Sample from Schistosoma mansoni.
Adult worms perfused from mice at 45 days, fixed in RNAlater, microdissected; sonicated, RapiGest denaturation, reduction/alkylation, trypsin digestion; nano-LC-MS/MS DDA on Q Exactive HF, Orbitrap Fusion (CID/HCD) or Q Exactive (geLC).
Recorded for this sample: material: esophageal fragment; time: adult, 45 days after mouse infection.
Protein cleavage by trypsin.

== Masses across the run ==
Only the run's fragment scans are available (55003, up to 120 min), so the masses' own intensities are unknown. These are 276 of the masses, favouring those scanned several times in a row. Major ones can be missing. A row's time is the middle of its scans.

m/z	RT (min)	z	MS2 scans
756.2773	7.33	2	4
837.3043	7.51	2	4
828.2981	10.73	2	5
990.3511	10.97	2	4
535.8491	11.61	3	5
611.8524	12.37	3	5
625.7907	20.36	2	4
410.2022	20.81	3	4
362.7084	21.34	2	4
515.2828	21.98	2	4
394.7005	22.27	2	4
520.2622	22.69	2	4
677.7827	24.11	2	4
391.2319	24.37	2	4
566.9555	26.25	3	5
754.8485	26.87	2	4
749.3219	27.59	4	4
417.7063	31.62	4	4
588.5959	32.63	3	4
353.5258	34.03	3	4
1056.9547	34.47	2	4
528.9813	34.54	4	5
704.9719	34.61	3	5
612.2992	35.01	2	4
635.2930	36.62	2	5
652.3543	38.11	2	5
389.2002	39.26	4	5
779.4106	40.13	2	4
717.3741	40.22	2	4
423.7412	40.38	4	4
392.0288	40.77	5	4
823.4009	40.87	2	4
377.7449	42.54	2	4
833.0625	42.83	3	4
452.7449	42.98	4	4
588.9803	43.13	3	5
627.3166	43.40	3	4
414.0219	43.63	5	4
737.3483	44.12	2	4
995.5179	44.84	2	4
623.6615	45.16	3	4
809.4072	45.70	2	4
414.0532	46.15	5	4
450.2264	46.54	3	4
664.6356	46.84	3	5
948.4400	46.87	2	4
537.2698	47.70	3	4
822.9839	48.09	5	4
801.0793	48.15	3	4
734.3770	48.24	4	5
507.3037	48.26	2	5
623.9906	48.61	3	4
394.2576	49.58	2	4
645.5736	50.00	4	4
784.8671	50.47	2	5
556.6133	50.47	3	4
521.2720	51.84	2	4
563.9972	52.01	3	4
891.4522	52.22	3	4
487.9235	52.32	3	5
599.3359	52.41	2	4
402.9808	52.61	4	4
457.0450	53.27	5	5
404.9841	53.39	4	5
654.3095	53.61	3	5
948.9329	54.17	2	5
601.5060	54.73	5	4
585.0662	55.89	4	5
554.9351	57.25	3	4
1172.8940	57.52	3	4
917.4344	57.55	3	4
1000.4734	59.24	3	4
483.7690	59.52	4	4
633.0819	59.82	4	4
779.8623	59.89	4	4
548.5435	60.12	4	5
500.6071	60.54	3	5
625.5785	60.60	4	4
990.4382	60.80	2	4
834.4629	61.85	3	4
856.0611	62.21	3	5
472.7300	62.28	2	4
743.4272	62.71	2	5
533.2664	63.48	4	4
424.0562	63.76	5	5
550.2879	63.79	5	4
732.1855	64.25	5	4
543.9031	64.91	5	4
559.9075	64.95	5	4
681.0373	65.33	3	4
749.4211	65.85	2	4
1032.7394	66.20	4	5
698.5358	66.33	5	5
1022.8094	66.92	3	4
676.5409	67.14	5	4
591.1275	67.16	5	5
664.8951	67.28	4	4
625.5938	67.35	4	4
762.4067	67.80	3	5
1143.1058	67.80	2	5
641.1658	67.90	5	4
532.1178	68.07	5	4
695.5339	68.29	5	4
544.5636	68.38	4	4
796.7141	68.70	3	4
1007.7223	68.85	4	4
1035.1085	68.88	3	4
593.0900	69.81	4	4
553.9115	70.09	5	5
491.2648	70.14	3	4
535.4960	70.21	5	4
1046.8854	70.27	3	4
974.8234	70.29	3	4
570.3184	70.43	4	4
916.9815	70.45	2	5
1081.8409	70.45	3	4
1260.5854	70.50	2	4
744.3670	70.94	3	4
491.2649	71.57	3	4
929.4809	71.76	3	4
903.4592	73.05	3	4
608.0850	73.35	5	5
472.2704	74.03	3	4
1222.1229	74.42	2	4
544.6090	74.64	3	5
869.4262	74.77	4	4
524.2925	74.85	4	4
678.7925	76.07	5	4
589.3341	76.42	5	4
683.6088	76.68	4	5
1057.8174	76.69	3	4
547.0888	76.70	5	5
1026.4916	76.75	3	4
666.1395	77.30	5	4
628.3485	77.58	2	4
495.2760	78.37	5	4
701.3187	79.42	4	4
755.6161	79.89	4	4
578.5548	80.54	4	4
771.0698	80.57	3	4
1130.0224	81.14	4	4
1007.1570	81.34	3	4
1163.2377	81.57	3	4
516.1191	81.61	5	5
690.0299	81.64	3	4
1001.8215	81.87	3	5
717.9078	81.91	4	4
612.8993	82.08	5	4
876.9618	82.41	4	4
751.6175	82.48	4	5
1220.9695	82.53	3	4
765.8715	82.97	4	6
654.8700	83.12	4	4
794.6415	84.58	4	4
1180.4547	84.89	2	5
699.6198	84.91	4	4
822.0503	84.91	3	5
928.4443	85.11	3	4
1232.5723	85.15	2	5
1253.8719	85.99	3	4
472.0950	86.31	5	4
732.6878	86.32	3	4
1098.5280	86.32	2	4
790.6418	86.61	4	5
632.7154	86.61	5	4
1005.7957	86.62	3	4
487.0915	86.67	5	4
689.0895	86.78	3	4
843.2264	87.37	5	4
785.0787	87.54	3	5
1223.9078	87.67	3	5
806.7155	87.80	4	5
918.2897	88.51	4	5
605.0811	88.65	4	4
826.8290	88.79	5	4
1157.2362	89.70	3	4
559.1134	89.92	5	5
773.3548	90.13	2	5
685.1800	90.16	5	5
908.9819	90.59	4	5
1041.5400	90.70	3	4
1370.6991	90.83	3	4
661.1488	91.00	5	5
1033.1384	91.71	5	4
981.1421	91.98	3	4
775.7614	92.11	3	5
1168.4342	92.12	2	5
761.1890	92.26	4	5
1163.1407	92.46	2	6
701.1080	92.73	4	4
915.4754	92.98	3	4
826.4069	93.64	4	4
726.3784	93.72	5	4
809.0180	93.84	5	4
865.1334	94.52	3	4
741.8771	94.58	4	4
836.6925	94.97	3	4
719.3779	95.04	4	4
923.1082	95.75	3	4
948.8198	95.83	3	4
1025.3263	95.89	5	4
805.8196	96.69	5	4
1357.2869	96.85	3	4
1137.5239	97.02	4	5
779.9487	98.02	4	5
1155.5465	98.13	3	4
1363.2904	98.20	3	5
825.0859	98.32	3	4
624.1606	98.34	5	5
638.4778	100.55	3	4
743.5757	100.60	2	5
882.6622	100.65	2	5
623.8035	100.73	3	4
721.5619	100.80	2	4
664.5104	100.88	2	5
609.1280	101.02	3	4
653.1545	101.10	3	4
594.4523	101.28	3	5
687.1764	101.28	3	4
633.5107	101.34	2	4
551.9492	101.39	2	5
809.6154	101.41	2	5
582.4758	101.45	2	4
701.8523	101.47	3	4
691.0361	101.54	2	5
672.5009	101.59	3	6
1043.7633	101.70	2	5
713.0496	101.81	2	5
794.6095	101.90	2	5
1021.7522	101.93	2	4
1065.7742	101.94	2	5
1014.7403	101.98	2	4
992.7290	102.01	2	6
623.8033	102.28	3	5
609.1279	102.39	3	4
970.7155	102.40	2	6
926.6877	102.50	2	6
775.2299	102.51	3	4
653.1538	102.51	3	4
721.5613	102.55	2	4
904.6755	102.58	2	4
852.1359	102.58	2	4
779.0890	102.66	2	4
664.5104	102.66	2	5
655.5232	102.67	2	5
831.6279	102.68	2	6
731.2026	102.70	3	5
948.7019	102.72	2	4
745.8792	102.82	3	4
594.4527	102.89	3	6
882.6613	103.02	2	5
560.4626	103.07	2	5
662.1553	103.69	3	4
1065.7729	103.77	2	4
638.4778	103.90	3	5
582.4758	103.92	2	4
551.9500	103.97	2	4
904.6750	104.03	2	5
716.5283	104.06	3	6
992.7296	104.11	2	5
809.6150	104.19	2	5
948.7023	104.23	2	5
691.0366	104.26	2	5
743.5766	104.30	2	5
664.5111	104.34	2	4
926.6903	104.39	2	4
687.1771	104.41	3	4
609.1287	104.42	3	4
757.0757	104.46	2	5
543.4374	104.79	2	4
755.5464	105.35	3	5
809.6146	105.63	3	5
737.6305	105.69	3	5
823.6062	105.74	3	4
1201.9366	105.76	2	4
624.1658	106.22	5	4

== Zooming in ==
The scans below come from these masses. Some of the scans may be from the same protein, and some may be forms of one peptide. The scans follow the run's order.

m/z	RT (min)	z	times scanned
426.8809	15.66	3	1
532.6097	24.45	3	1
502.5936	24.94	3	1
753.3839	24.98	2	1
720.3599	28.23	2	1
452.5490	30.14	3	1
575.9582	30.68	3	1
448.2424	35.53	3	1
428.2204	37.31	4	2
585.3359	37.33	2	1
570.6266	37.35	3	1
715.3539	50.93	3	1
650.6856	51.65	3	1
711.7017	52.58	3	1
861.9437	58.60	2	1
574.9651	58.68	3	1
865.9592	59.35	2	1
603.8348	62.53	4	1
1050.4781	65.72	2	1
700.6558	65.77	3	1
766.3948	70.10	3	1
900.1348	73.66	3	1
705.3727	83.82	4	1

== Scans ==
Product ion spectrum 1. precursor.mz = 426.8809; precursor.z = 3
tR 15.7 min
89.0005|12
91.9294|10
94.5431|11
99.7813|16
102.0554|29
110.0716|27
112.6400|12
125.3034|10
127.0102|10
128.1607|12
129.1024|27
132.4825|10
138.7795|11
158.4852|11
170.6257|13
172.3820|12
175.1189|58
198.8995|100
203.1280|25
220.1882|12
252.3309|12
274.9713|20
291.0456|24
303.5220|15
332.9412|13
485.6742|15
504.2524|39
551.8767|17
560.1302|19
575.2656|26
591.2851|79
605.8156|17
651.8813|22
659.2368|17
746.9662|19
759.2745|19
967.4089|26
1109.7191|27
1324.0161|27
Assignment: KESTEISGNASR [90%]
Protein: Transcription elongation factor (G4VPZ1)
Peak identities: y1 175.12; y5 504.25; y6 591.29; b5 575.27; immonium E 102.06

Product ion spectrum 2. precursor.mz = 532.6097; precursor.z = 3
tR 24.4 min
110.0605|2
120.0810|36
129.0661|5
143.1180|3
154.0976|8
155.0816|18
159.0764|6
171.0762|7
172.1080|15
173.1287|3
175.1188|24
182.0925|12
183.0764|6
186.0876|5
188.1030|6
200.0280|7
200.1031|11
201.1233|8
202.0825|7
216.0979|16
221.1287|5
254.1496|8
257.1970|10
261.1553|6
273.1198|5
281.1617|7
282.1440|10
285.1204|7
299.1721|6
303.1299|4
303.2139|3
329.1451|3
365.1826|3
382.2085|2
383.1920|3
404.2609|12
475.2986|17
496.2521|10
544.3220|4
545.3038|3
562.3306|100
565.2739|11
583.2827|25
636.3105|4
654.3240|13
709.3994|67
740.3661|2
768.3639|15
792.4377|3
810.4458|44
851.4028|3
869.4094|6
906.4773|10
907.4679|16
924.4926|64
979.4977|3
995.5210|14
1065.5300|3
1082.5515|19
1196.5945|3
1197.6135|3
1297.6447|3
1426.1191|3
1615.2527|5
Assignment: QAVTNSANTFSATKR [99%]
Protein: Putative heat shock protein 70 (Hsp70) (A0A3Q0KK62)
Peak identities: y1 175.12; y2 303.21; y3 404.26; y4 475.30; y5 562.33; y6 709.40; y7 810.45; y8 924.49; y9 995.52; y10 1082.55; y11 1196.59; y12 1297.64; b2 200.10; b3 299.17; y5-H2O 544.32; y5-NH3 545.30; y7-H2O 792.44; y8-H2O 906.48; y8-NH3 907.47; y10-NH3 1065.53; b2-H2O 182.09; b2-NH3 183.08; b3-H2O 281.16; b3-NH3 282.14; b4-H2O 382.21; b4-NH3 383.19; b5-H2O 496.25; b6-H2O 583.28; b7-H2O 654.32; b8-H2O 768.36; b9-H2O 869.41; a2 172.11; internal SA 159.08; internal VT-CO 173.13; internal AN 186.09; internal TN-CO 188.10; internal VT 201.12; internal NS 202.08; internal TN 216.10; internal NSA 273.12; internal TNS-H2O 285.12; internal TNS 303.13; immonium F 120.08

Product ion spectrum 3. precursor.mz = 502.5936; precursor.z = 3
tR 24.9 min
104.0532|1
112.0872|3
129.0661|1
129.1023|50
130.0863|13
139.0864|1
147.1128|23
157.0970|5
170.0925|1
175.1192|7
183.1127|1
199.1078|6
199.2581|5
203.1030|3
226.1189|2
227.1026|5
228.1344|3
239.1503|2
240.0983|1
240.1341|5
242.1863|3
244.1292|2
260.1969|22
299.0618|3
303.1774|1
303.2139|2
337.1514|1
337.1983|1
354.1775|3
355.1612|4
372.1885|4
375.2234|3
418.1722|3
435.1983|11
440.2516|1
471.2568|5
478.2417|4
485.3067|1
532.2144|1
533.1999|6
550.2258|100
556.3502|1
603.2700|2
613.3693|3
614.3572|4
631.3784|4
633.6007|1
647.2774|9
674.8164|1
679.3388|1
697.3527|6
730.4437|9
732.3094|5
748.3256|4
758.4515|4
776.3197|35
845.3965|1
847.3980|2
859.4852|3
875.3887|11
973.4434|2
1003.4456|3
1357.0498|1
Assignment: RYDDPEVQKDIK [99%]
Protein: Putative heat shock protein 70 (Hsp70) (A0A3Q0KK62)
Peak identities: y1 147.11; y2 260.20; y3 375.22; y5 631.38; y6 730.44; y7 859.49; b3 435.20; b4 550.23; b5 647.28; b6 776.32; b7 875.39; b8 1003.45; y1-H2O 129.10; y1-NH3 130.09; y2-H2O 242.19; y4-H2O 485.31; y5-H2O 613.37; b3-NH3 418.17; b4-H2O 532.21; b4-NH3 533.20; a6 748.33; a7 847.40; internal PE-CO 199.11; internal PE 227.10; internal VQ 228.13; internal KD 244.13; internal QKD 372.19; internal VQKD 471.26; internal PEVQKD 697.35; immonium R-NH3 112.09

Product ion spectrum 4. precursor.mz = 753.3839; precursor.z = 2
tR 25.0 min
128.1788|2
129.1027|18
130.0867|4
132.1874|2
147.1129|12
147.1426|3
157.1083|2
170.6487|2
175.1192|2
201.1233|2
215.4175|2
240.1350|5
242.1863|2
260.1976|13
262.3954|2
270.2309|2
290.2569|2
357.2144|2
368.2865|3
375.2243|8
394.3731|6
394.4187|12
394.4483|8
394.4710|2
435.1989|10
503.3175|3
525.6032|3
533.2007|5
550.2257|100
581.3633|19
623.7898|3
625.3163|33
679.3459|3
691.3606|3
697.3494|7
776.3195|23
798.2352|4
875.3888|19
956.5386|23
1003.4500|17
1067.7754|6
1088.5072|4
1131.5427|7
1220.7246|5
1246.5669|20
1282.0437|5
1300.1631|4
The same neutral mass as scan 3, at another charge and at about the same time. The peaks in common include that scan's b3, b4, b6, b7, b8, y1, y2 and y3.
Assignment: RYDDPEVQKDIK [99%]
Protein: Putative heat shock protein 70 (Hsp70) (A0A3Q0KK62)
Peak identities: y1 147.11; y2 260.20; y3 375.22; y4 503.32; y8 956.54; b3 435.20; b4 550.23; b6 776.32; b7 875.39; b8 1003.45; b9 1131.54; b10 1246.57; b10++ 623.79; y1-H2O 129.10; y1-NH3 130.09; y2-H2O 242.19; y3-H2O 357.21; b4-NH3 533.20; internal PEVQKD 697.35

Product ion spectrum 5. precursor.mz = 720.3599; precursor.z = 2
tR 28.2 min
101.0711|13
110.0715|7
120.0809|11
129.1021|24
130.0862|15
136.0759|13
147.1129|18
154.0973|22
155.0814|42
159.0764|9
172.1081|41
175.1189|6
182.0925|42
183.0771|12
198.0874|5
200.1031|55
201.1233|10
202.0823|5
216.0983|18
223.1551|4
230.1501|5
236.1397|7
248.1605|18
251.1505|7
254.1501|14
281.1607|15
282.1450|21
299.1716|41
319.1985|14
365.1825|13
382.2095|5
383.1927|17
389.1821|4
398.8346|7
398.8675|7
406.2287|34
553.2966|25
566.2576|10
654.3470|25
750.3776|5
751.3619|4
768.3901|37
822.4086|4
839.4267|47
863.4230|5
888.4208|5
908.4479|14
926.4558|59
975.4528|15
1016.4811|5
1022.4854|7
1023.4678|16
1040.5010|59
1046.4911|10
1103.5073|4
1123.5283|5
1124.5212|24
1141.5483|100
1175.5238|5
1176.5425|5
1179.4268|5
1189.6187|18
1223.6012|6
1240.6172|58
Relative to scan 2, this peptide measures about 156.10 Da lighter. Recurring here: scan 2's b2 and b3. Shifted by that mass: that scan's y2 to 147.11 (y1 here), y3 to 248.16 (y2 here), y4 to 319.20 (y3 here), y5 to 406.23 (y4 here), y6 to 553.30 (y5 here).
Assignment: QAVTNSANTFSATK [99%]
Protein: Putative heat shock protein 70 (Hsp70) (A0A3Q0KK62)
Peak identities: y1 147.11; y2 248.16; y3 319.20; y4 406.23; y5 553.30; y6 654.35; y7 768.39; y8 839.43; y9 926.46; y10 1040.50; y11 1141.55; y12 1240.62; b2 200.10; b3 299.17; y1-H2O 129.10; y1-NH3 130.09; y2-H2O 230.15; y7-H2O 750.38; y7-NH3 751.36; y9-H2O 908.45; y10-H2O 1022.49; y10-NH3 1023.47; y11-H2O 1123.53; y11-NH3 1124.52; y12-NH3 1223.60; b2-H2O 182.09; b2-NH3 183.08; b3-H2O 281.16; b3-NH3 282.15; b4-H2O 382.21; b4-NH3 383.19; b10-H2O 1016.48; b11-H2O 1103.51; b12-NH3 1175.52; a1 101.07; a2 172.11; internal SA 159.08; internal TN-H2O 198.09; internal VT 201.12; internal NS 202.08; internal TN 216.10; immonium F 120.08

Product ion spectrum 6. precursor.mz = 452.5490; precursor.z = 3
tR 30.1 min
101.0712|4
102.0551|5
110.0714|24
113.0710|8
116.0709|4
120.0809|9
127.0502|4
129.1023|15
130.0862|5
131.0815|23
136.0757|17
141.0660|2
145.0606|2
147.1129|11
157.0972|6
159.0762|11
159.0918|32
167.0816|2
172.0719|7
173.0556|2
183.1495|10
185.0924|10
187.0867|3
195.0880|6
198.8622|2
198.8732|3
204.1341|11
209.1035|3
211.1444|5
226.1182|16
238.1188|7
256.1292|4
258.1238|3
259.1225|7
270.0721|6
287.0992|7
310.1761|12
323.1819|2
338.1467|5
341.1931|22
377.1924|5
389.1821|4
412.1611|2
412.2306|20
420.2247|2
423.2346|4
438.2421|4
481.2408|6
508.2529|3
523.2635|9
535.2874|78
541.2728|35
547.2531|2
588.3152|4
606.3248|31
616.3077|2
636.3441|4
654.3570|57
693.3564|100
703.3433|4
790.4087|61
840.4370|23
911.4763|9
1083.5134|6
Assignment: ASNGDAWLEAHGK [99%]
Protein: Putative heat shock protein 70 (Hsp70) (A0A3Q0KK62)
Peak identities: y1 147.11; y2 204.13; y3 341.19; y4 412.23; y5 541.27; y6 654.36; y7 840.44; y8 911.48; y10 1083.51; b2 159.08; y1-H2O 129.10; y1-NH3 130.09; y3-H2O 323.18; y5-H2O 523.26; y6-H2O 636.34; b2-H2O 141.07; a2 131.08; internal NGD 287.10; internal EAH 338.15; immonium E 102.06; immonium H 110.07; immonium W 159.09
Likely interfering peptide: LPSAPQYK (2+), giving b2 211.14; y2 310.18; y4 535.29; y5 606.32; y6 693.36; y7 790.41

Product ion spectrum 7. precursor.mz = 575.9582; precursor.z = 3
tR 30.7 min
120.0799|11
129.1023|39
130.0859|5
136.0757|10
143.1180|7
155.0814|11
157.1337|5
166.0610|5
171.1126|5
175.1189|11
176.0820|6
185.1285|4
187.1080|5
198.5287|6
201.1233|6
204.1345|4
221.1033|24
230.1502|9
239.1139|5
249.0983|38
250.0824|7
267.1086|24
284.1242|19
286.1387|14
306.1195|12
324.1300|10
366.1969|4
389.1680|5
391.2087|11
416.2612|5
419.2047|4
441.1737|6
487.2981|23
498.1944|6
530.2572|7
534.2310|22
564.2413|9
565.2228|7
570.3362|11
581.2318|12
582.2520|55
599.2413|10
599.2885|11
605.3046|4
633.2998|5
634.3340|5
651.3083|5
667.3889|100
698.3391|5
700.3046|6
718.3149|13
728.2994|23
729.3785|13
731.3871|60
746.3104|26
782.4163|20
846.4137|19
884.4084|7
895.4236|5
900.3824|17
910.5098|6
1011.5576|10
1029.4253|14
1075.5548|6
Assignment: EHGIDVTKDPM[+15.9949]ALQR [99%]
Protein: Putative heat shock protein 70 (Hsp70) (A0A3Q0KK62)
Peak identities: y1 175.12; y3 416.26; y4 487.30; y5 634.33; y6 731.39; y6++ 366.20; y7 846.41; y9 1075.55; b2 267.11; b3 324.13; b6 651.31; y5-CH4SO 570.34; y6-CH4SO 667.39; y7-CH4SO 782.42; y8-CH4SO 910.51; y9-CH4SO 1011.56; b2-H2O 249.10; b3-H2O 306.12; b4-H2O 419.20; b5-H2O 534.23; b6-H2O 633.30; a2 239.11; internal GID 286.14

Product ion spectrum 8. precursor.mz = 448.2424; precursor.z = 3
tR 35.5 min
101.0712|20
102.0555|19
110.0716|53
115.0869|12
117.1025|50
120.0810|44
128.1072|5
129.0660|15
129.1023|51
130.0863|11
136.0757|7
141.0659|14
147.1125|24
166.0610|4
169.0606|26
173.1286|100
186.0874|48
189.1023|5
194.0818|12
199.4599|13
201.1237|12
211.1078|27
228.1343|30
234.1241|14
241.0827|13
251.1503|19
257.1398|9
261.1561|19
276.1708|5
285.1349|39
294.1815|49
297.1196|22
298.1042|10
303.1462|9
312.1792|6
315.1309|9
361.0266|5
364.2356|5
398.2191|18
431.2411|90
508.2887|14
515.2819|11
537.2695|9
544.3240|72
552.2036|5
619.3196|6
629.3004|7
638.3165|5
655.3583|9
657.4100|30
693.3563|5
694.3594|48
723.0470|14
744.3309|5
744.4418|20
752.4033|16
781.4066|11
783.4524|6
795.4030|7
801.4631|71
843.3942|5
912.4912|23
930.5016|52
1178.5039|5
Assignment: VQGQEGSIIHFK [99%]
Protein: Small ubiquitin-related modifier (Q2VU48)
Peak identities: y1 147.11; y2 294.18; y3 431.24; y4 544.32; y5 657.41; y6 744.44; y7 801.46; y8 930.50; b2 228.13; y1-H2O 129.10; y1-NH3 130.09; y2-H2O 276.17; y7-H2O 783.45; b2-NH3 211.11; internal SI-CO 173.13; internal QG 186.09; internal SI 201.12; internal IH 251.15; internal HF-CO 257.14; internal HF 285.13; internal GQE-H2O 297.12; internal GQE 315.13; internal IIH 364.24; internal IHF 398.22; immonium Q 101.07; immonium E 102.06; immonium H 110.07; immonium F 120.08

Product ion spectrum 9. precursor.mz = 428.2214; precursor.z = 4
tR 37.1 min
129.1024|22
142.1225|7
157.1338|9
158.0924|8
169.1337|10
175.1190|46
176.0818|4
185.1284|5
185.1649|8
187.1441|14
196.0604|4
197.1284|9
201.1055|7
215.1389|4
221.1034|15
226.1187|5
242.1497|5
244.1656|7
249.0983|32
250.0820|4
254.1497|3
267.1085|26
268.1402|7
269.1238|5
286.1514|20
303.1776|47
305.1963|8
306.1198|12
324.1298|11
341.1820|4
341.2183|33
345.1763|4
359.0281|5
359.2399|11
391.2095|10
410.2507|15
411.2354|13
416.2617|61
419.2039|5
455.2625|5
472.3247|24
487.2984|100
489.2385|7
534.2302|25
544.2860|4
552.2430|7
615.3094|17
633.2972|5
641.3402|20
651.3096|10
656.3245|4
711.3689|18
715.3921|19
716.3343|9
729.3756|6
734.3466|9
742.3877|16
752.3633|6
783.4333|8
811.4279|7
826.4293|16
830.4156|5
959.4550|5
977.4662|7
Against scan 7, the neutral mass is about 16.00 Da lighter. The peaks in common include that scan's b2, b3, b6, y1, y3 and y4. Shifted by that mass: scan 7's y6 to 715.39, y7 to 830.42.
Assignment: EHGIDVTKDPMALQR [99%]
Protein: Putative heat shock protein 70 (Hsp70) (A0A3Q0KK62)
Peak identities: y1 175.12; y2 303.18; y3 416.26; y4 487.30; y6 715.39; y7 830.42; b2 267.11; b3 324.13; b5 552.24; b6 651.31; b7 752.36; y1-NH3 158.09; y2-NH3 286.15; b2-H2O 249.10; b3-H2O 306.12; b4-H2O 419.20; b5-H2O 534.23; b6-H2O 633.30; b7-H2O 734.35; b9-H2O 977.47; b9-H2O++ 489.24; internal AL-CO 157.13; internal AL 185.13; internal LQ 242.15; internal KDP 341.18; internal TKD 345.18

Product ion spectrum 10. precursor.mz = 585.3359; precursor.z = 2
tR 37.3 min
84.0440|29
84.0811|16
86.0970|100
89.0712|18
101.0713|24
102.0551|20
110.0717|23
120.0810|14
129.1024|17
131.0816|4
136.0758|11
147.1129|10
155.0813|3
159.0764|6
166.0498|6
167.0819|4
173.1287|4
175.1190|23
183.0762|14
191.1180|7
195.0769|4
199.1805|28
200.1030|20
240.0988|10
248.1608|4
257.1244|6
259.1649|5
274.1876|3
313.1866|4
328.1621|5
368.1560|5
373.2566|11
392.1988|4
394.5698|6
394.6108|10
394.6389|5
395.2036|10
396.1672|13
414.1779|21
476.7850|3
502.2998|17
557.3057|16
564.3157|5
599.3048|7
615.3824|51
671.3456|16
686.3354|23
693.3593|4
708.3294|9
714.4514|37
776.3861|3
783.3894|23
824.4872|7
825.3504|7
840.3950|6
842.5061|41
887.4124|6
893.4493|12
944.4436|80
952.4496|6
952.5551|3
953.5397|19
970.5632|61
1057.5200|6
Assignment: AQQQVLEVVR [99%]
Protein: Nuclear pore complex protein Nup98-Nup96 (A0A5K4FAZ2)
Peak identities: y1 175.12; y2 274.19; y3 373.26; y4 502.30; y5 615.38; y6 714.45; y7 842.51; y8 970.56; b2 200.10; b3 328.16; y8-H2O 952.56; y8-NH3 953.54; y8-H2O++ 476.79; b2-NH3 183.08; internal QQ 257.12; immonium E-H2O 84.04; immonium L/I 86.10; immonium Q 101.07; immonium E 102.06
Likely interfering peptide: EFHLGDSGEPSSTYTK (3+), giving y1 147.11; y2 248.16; b3 414.18; y5 599.30; y6 686.34; y7 783.39

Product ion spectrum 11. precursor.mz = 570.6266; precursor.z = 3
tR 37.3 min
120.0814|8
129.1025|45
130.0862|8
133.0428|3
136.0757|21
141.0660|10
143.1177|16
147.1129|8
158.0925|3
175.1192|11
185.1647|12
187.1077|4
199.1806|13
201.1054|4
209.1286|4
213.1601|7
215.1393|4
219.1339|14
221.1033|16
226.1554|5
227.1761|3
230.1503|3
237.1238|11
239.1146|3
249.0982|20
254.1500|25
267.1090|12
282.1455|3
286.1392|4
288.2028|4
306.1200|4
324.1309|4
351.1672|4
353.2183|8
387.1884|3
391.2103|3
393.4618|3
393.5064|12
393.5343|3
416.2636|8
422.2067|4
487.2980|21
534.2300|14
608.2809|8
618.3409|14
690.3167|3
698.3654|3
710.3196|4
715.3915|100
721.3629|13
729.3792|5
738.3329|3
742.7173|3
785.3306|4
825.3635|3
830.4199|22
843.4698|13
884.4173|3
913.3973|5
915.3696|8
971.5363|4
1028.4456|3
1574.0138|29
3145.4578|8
Same neutral mass as scan 9, at another charge and at about the same time. The peaks in common include scan 9's b2, b3, y1, y3, y4, y6 and y7.
Assignment: EHGIDVTKDPMALQR [99%]
Protein: Putative heat shock protein 70 (Hsp70) (A0A3Q0KK62)
Peak identities: y1 175.12; y3 416.26; y4 487.30; y5 618.34; y6 715.39; y7 830.42; b2 267.11; b3 324.13; y1-NH3 158.09; y6-NH3 698.37; b2-H2O 249.10; b3-H2O 306.12; b5-H2O 534.23; a2 239.11; internal GID 286.14

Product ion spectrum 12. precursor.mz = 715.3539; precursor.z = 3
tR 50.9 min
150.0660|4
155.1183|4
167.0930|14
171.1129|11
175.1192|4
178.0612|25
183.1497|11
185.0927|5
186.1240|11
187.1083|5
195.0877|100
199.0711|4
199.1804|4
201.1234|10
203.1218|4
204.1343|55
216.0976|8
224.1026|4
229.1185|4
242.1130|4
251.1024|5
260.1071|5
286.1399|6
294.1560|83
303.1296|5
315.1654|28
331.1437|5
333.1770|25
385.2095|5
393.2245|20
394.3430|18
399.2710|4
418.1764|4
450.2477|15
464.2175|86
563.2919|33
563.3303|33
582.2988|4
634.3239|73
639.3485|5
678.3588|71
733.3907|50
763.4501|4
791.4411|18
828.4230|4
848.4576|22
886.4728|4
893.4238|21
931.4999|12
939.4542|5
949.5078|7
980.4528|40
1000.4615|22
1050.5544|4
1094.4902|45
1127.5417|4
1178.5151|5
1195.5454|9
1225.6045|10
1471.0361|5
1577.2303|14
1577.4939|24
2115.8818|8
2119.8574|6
Assignment: GHVVGIDLGTTNSC[+57.0215]VAVMEGK [99%]
Protein: Putative heat shock protein 70 (Hsp70) (A0A3Q0KK62)
Peak identities: y2 204.13; y3 333.18; y3++ 167.09; y4 464.22; y5 563.29; y6 634.32; y7 733.39; y8 893.42; y9 980.45; y10 1094.49; y11 1195.55; b2 195.09; b3 294.16; b4 393.22; b5 450.25; b6 563.33; b7 678.36; b8 791.44; b9 848.46; b10 949.51; b11 1050.55; y2-H2O 186.12; y2-NH3 187.11; y3-H2O 315.17; y11-NH3 1178.52; b10-H2O 931.50; a8 763.45; internal GI 171.11; internal ID-CO 201.12; internal TN 216.10; internal ID 229.12; internal C[+57.0215]V 260.11; internal GID 286.14; internal TNS 303.13; internal C[+57.0215]VA 331.14; internal VGID 385.21; internal SC[+57.0215]VA 418.18

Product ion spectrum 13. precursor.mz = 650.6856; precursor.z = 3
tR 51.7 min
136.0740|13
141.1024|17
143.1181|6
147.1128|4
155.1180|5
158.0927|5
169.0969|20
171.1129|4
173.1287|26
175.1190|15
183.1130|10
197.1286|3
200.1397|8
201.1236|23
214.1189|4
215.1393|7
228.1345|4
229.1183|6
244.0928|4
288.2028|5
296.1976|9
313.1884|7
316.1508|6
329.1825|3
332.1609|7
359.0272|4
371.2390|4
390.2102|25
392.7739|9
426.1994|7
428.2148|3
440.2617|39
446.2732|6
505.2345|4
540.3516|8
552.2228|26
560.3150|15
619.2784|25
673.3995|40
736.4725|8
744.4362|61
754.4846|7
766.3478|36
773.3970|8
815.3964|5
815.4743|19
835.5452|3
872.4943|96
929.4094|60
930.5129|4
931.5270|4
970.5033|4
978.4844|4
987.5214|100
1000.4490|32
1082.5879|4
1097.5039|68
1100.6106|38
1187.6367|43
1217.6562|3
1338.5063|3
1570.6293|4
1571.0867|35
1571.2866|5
Assignment: VKNVVITVPAYFNDSQR [99%]
Protein: Putative heat shock protein 70 (Hsp70) (A0A3Q0KK62)
Peak identities: y1 175.12; y3 390.21; y4 505.23; y5 619.28; y6 766.35; y7 929.41; y8 1000.45; y9 1097.50; b5 540.35; b7 754.48; y1-NH3 158.09; b7-H2O 736.47; b8-H2O 835.55; internal NVV 313.19; internal PAY 332.16; immonium Y 136.07

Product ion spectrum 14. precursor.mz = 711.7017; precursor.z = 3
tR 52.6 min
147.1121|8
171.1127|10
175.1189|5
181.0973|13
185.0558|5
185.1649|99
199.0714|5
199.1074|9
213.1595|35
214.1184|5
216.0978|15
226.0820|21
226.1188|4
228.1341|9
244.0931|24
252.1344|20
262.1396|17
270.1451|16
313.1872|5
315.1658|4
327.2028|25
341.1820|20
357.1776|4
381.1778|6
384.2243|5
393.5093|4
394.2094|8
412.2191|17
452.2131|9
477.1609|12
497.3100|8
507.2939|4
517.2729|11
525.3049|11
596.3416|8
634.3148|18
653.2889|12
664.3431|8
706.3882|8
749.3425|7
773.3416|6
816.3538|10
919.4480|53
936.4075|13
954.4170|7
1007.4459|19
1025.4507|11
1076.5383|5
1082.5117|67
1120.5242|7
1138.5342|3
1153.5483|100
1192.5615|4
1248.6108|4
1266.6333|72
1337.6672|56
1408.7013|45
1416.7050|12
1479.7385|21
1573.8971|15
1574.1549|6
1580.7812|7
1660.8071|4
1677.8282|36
Assignment: VINEPTAAALAYGLDRTDDK [99%]
Protein: Putative heat shock protein 70 (Hsp70) (A0A3Q0KK62)
Peak identities: y1 147.11; y2 262.14; y5 634.31; y6 749.34; y8 919.45; y9 1082.51; y10 1153.55; y11 1266.63; y12 1337.67; y13 1408.70; y14 1479.74; y15 1580.78; y16 1677.83; b2 213.16; b3 327.20; y11-H2O 1248.61; y16-NH3 1660.81; a2 185.16; internal GL 171.11; internal PT-H2O 181.10; internal PT 199.11; internal AAA 214.12; internal NE-CO 216.10; internal NE-H2O 226.08; internal IN 228.13; internal NE 244.09; internal PTA-H2O 252.13; internal PTA 270.15; internal TAAA 315.17; internal PTAA 341.18; internal INE 357.18; internal PTAAA 412.22; internal PTAAAL 525.30

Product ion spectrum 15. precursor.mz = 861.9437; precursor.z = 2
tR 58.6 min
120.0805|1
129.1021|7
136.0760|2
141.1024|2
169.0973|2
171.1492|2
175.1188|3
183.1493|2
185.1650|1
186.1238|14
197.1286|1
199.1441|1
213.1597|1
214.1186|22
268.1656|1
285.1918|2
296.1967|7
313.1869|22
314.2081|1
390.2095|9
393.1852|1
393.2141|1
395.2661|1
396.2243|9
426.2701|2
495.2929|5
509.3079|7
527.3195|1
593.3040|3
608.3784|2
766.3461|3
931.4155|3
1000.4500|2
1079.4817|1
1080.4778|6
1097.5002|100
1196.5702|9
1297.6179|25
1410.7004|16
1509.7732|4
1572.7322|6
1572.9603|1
Compared with scan 13, the neutral mass is about 227.16 Da lighter. Recurring here: that scan's y1, y3, y6, y8 and y9. Shifted by that mass: that scan's b5 to 313.19 (b3 here), b7 to 527.32 (b5 here).
Assignment: NVVITVPAYFNDSQR [99%]
Protein: Putative heat shock protein 70 (Hsp70) (A0A3Q0KK62)
Peak identities: y1 175.12; y3 390.21; y6 766.35; y8 1000.45; y9 1097.50; y10 1196.57; y11 1297.62; y12 1410.70; y13 1509.77; b2 214.12; b3 313.19; b4 426.27; b5 527.32; y9-H2O 1079.48; y9-NH3 1080.48; b5-H2O 509.31; b6-H2O 608.38; a2 186.12; a3 285.19; internal PA-CO 141.10; internal PA 169.10; internal VV-CO 171.15; internal VI-CO 185.17; internal VP 197.13; internal VV 199.14; internal VI 213.16; internal VPA 268.17; internal VIT-H2O 296.20; internal VIT 314.21; immonium F 120.08; immonium Y 136.08

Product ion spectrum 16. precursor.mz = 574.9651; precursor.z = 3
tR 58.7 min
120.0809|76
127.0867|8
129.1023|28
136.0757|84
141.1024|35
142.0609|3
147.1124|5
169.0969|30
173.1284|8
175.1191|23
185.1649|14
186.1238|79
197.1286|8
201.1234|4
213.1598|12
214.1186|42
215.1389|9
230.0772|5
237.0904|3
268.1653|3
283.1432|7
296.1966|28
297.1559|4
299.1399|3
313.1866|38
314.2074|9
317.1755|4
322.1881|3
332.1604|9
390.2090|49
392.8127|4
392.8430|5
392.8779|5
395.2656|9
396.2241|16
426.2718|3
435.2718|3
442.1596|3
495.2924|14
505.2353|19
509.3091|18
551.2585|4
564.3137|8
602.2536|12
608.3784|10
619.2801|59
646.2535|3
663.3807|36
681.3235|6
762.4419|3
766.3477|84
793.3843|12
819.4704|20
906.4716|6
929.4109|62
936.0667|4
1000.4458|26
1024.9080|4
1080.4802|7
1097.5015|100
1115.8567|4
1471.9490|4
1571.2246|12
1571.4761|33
The same neutral mass as scan 15, in a different charge state and at about the same time. Recurring here: that scan's b2, b3, b4, y1, y3, y6, y8 and y9.
Assignment: NVVITVPAYFNDSQR [99%]
Protein: Putative heat shock protein 70 (Hsp70) (A0A3Q0KK62)
Peak identities: y1 175.12; y3 390.21; y4 505.24; y5 619.28; y6 766.35; y7 929.41; y8 1000.45; y9 1097.50; b2 214.12; b3 313.19; b4 426.27; y5-NH3 602.25; y9-NH3 1080.48; b5-H2O 509.31; b6-H2O 608.38; a2 186.12; internal PA-CO 141.10; internal PA 169.10; internal TV-CO 173.13; internal VI-CO 185.16; internal VP 197.13; internal TV 201.12; internal VI 213.16; internal IT 215.14; internal ND 230.08; internal VPA 268.17; internal VIT-H2O 296.20; internal VIT 314.21; internal PAY 332.16; immonium F 120.08; immonium Y 136.08

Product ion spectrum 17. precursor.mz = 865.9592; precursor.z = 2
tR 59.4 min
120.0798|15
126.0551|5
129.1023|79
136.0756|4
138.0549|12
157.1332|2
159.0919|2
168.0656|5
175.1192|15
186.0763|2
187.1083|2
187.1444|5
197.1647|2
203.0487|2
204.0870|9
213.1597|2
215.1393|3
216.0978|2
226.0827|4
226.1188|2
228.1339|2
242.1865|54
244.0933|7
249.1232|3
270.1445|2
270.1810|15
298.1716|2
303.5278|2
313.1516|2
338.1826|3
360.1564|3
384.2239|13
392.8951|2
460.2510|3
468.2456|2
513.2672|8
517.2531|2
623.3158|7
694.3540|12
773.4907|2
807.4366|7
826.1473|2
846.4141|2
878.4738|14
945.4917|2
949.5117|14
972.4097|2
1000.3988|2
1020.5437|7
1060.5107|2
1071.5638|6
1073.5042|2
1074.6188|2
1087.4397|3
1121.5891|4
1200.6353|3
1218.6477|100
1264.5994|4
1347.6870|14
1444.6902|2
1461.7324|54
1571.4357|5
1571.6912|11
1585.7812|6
Assignment: [+57.0215]-VINEPTAAALAYGLDR [60%]
Protein: Putative heat shock protein 70 (Hsp70) (A0A3Q0KK62), if the peptide is right
Peak identities: y1 175.12; y4 460.25; y5 623.32; y6 694.35; y7 807.44; y8 878.47; y9 949.51; y10 1020.54; y11 1121.59; y12 1218.65; y13 1347.69; y14 1461.73; b2 270.18; b3 384.22; b4 513.27; y12-H2O 1200.64; a1 129.10; a2 242.19; internal NE-CO 216.10; internal NE-H2O 226.08; internal IN 228.13; internal NE 244.09; internal PTA 270.14; immonium Y 136.08

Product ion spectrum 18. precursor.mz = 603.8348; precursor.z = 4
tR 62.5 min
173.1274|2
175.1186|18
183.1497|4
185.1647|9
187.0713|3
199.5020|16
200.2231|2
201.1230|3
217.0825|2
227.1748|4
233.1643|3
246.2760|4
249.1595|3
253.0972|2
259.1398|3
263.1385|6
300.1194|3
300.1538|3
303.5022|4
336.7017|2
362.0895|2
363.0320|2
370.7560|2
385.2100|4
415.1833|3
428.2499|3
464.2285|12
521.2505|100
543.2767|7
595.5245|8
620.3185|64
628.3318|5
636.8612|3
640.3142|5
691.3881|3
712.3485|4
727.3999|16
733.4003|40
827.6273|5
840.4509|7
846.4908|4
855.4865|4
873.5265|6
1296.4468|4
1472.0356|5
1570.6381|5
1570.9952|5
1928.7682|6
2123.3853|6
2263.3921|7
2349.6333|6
Assignment: ALKDAEVKPSDIGEIILVGGMTR [90%]
Protein: Putative heat shock protein 70 (Hsp70) (A0A3Q0KK62)
Peak identities: y1 175.12; y4 464.23; y5 521.25; y6 620.32; y7 733.40; y8 846.49; b4 428.25; b6 628.33; b7 727.40; b8 855.49; y2-NH3 259.14; internal DA 187.07; internal II 227.17; internal PSD 300.12; internal AEV 300.15; internal DAEV 415.18

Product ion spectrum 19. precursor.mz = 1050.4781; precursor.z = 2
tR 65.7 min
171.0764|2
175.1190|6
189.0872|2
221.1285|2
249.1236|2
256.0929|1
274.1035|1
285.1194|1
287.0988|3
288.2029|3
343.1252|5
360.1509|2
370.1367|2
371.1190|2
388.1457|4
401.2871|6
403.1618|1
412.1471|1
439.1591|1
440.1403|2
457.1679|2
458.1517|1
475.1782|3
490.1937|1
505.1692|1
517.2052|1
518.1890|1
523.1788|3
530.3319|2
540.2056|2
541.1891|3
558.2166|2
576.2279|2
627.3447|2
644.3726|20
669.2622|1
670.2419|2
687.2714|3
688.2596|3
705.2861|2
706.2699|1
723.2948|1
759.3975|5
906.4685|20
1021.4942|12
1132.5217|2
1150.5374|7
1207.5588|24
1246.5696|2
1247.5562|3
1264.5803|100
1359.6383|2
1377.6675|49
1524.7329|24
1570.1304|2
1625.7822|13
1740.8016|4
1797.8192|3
Assignment: STNGDTFLGGEDFDNELLR [99%]
Protein: Putative heat shock protein 70 (Hsp70) (A0A3Q0KK62)
Peak identities: y1 175.12; y2 288.20; y3 401.29; y4 530.33; y5 644.37; y6 759.40; y7 906.47; y8 1021.49; y9 1150.54; y10 1207.56; y11 1264.58; y12 1377.67; y13 1524.73; y14 1625.78; y15 1740.80; y16 1797.82; b2 189.09; b4 360.15; b5 475.18; b6 576.23; b7 723.29; y5-NH3 627.34; y9-H2O 1132.52; y11-H2O 1246.57; y11-NH3 1247.56; b2-H2O 171.08; b3-H2O 285.12; b4-NH3 343.13; b5-H2O 457.17; b5-NH3 458.15; b6-H2O 558.22; b7-H2O 705.29; b7-NH3 706.27; internal TF-CO 221.13; internal TF 249.12; internal GDT-H2O 256.09; internal GDT 274.10; internal NGD 287.10; internal TNGD 388.15

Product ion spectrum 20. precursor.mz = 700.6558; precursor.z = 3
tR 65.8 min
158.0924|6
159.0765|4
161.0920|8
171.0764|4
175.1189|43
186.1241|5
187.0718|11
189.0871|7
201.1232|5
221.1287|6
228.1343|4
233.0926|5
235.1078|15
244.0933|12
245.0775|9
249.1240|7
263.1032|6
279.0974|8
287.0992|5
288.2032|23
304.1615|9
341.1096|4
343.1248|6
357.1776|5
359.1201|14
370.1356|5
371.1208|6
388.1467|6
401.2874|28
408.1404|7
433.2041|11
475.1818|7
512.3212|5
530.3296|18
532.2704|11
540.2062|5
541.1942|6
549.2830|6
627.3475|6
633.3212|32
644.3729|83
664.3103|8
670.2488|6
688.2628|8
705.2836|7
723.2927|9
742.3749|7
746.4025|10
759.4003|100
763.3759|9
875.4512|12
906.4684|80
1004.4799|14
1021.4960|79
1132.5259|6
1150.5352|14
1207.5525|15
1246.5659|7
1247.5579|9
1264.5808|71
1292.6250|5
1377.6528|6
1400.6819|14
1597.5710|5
Same neutral mass as scan 19, in a different charge state and at about the same time. The peaks in common include scan 19's y5, y6, y7, y8, y9, y10, y11 and y12.
Assignment: STNGDTFLGGEDFDNELLR [99%]
Protein: Putative heat shock protein 70 (Hsp70) (A0A3Q0KK62)
Peak identities: y1 175.12; y2 288.20; y3 401.29; y4 530.33; y5 644.37; y6 759.40; y7 906.47; y8 1021.50; y9 1150.54; y10 1207.55; y11 1264.58; y12 1377.65; b2 189.09; b5 475.18; b7 723.29; y1-NH3 158.09; y4-H2O 512.32; y5-NH3 627.35; y6-NH3 742.37; y9-H2O 1132.53; y11-H2O 1246.57; y11-NH3 1247.56; b2-H2O 171.08; b4-NH3 343.12; b7-H2O 705.28; a2 161.09; internal GE-CO 159.08; internal GE 187.07; internal TF-CO 221.13; internal LGG 228.13; internal DF-CO 235.11; internal NE 244.09; internal ED 245.08; internal TF 249.12; internal DF 263.10; internal NGD 287.10; internal DNE-H2O 341.11; internal NEL 357.18; internal DNE 359.12; internal TNGD 388.15

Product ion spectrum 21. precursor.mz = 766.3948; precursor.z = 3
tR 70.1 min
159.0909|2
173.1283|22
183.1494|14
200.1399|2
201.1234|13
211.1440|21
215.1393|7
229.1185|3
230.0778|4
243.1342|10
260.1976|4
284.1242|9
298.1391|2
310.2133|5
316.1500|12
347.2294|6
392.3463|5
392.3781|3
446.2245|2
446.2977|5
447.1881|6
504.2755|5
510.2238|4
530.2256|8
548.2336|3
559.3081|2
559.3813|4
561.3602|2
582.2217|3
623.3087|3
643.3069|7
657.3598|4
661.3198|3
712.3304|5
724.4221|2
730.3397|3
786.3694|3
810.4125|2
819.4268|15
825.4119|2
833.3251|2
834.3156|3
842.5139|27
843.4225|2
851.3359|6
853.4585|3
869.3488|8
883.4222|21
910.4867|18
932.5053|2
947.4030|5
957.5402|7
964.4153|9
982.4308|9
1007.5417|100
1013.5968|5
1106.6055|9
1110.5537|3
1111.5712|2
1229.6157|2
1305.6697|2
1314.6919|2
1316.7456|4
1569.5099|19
Assignment: IELSSSLQTDINLPYLTM[+15.9949]DK [90%]
Protein: Putative heat shock protein 70 (Hsp70) (A0A3Q0KK62)
Peak identities: y4 510.22; y5 623.31; y6 786.37; y7 883.42; y9 1110.55; b2 243.13; y4-CH4SO 446.22; y5-CH4SO 559.31; y7-CH4SO 819.43; y8-CH4SO 932.51; y11-NH3++ 661.32; a2 215.14

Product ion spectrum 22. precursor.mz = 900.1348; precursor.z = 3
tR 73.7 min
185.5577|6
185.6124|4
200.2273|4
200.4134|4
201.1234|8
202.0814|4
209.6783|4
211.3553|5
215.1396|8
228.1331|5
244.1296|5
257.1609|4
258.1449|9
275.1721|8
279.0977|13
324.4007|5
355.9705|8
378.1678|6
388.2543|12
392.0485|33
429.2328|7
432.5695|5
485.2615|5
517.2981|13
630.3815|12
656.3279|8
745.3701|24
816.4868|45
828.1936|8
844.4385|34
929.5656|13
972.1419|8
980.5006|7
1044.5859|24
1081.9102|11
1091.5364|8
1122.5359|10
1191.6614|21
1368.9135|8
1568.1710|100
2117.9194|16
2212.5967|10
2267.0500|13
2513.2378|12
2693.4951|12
Assignment: TDDKTIAVYDLGGGTFDISVLEIQK [90%]
Protein: Putative heat shock protein 70 (Hsp70) (A0A3Q0KK62)
Peak identities: y2 275.17; y3 388.25; y4 517.30; y5 630.38; y7 816.49; y8 929.57; y9 1044.59; y10 1191.66; b7 745.37; b8 844.44; b10 1122.54; b21++ 1091.54; y2-H2O 257.16; y2-NH3 258.14; b6-H2O 656.33; internal IS 201.12; internal TI 215.14; internal LGG 228.13; internal DK 244.13; internal YD 279.10; internal VYD 378.17; internal SVLE 429.23

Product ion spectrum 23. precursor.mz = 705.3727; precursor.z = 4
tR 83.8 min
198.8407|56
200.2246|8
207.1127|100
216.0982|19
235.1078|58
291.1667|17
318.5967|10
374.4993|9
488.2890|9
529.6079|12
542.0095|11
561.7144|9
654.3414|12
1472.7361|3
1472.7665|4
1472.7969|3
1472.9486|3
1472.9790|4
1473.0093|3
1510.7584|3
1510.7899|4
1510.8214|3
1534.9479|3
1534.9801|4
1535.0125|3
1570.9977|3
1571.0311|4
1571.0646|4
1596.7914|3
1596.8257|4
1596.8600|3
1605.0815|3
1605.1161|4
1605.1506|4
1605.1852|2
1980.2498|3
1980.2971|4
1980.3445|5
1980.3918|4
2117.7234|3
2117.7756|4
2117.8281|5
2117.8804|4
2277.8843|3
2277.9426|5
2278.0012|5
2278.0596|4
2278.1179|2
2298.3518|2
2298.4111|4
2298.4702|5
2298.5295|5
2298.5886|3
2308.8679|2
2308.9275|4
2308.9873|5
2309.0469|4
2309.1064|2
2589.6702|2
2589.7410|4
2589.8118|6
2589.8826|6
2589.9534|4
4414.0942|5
Assignment: unknown

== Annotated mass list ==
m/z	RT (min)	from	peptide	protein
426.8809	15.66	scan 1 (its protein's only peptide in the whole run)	KESTEISGNASR	Transcription elongation factor (G4VPZ1) (rests on one peptide)
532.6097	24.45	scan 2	QAVTNSANTFSATKR	Putative heat shock protein 70 (Hsp70) (A0A3Q0KK62)
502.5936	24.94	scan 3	RYDDPEVQKDIK	Putative heat shock protein 70 (Hsp70) (A0A3Q0KK62)
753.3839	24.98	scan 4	RYDDPEVQKDIK	Putative heat shock protein 70 (Hsp70) (A0A3Q0KK62)
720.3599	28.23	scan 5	QAVTNSANTFSATK	Putative heat shock protein 70 (Hsp70) (A0A3Q0KK62)
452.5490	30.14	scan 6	ASNGDAWLEAHGK	Putative heat shock protein 70 (Hsp70) (A0A3Q0KK62)
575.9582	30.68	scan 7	EHGIDVTKDPM[+15.9949]ALQR	Putative heat shock protein 70 (Hsp70) (A0A3Q0KK62)
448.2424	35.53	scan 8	VQGQEGSIIHFK	Small ubiquitin-related modifier (Q2VU48)
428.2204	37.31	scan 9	EHGIDVTKDPMALQR	Putative heat shock protein 70 (Hsp70) (A0A3Q0KK62)
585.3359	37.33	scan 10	AQQQVLEVVR	Nuclear pore complex protein Nup98-Nup96 (A0A5K4FAZ2)
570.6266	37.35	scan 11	EHGIDVTKDPMALQR	Putative heat shock protein 70 (Hsp70) (A0A3Q0KK62)
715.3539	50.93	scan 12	GHVVGIDLGTTNSC[+57.0215]VAVMEGK	Putative heat shock protein 70 (Hsp70) (A0A3Q0KK62)
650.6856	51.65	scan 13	VKNVVITVPAYFNDSQR	Putative heat shock protein 70 (Hsp70) (A0A3Q0KK62)
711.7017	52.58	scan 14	VINEPTAAALAYGLDRTDDK	Putative heat shock protein 70 (Hsp70) (A0A3Q0KK62)
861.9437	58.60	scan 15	NVVITVPAYFNDSQR	Putative heat shock protein 70 (Hsp70) (A0A3Q0KK62)
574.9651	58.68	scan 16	NVVITVPAYFNDSQR	Putative heat shock protein 70 (Hsp70) (A0A3Q0KK62)
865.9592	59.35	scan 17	[+57.0215]-VINEPTAAALAYGLDR (uncertain)	Putative heat shock protein 70 (Hsp70) (A0A3Q0KK62), if the peptide is right
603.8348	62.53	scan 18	ALKDAEVKPSDIGEIILVGGMTR	Putative heat shock protein 70 (Hsp70) (A0A3Q0KK62)
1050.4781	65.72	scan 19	STNGDTFLGGEDFDNELLR	Putative heat shock protein 70 (Hsp70) (A0A3Q0KK62)
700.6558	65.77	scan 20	STNGDTFLGGEDFDNELLR	Putative heat shock protein 70 (Hsp70) (A0A3Q0KK62)
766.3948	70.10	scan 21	IELSSSLQTDINLPYLTM[+15.9949]DK	Putative heat shock protein 70 (Hsp70) (A0A3Q0KK62)
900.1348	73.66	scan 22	TDDKTIAVYDLGGGTFDISVLEIQK	Putative heat shock protein 70 (Hsp70) (A0A3Q0KK62)
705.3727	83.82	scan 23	unknown	-

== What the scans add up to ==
- Scans 2, 3, 4, 5, 6, 7, 9, 11, 12, 13, 14, 15, 16, 18, 19, 20, 21 and 22: 13 peptides of Putative heat shock protein 70 (Hsp70) (A0A3Q0KK62). These scans cover residues 30-50, 85-99, 104-115, 124-136, 163-179, 196-236, 243-261, 270-284, 294-313 and 346-368 of its 653 residues. Scan 17 may belong here too.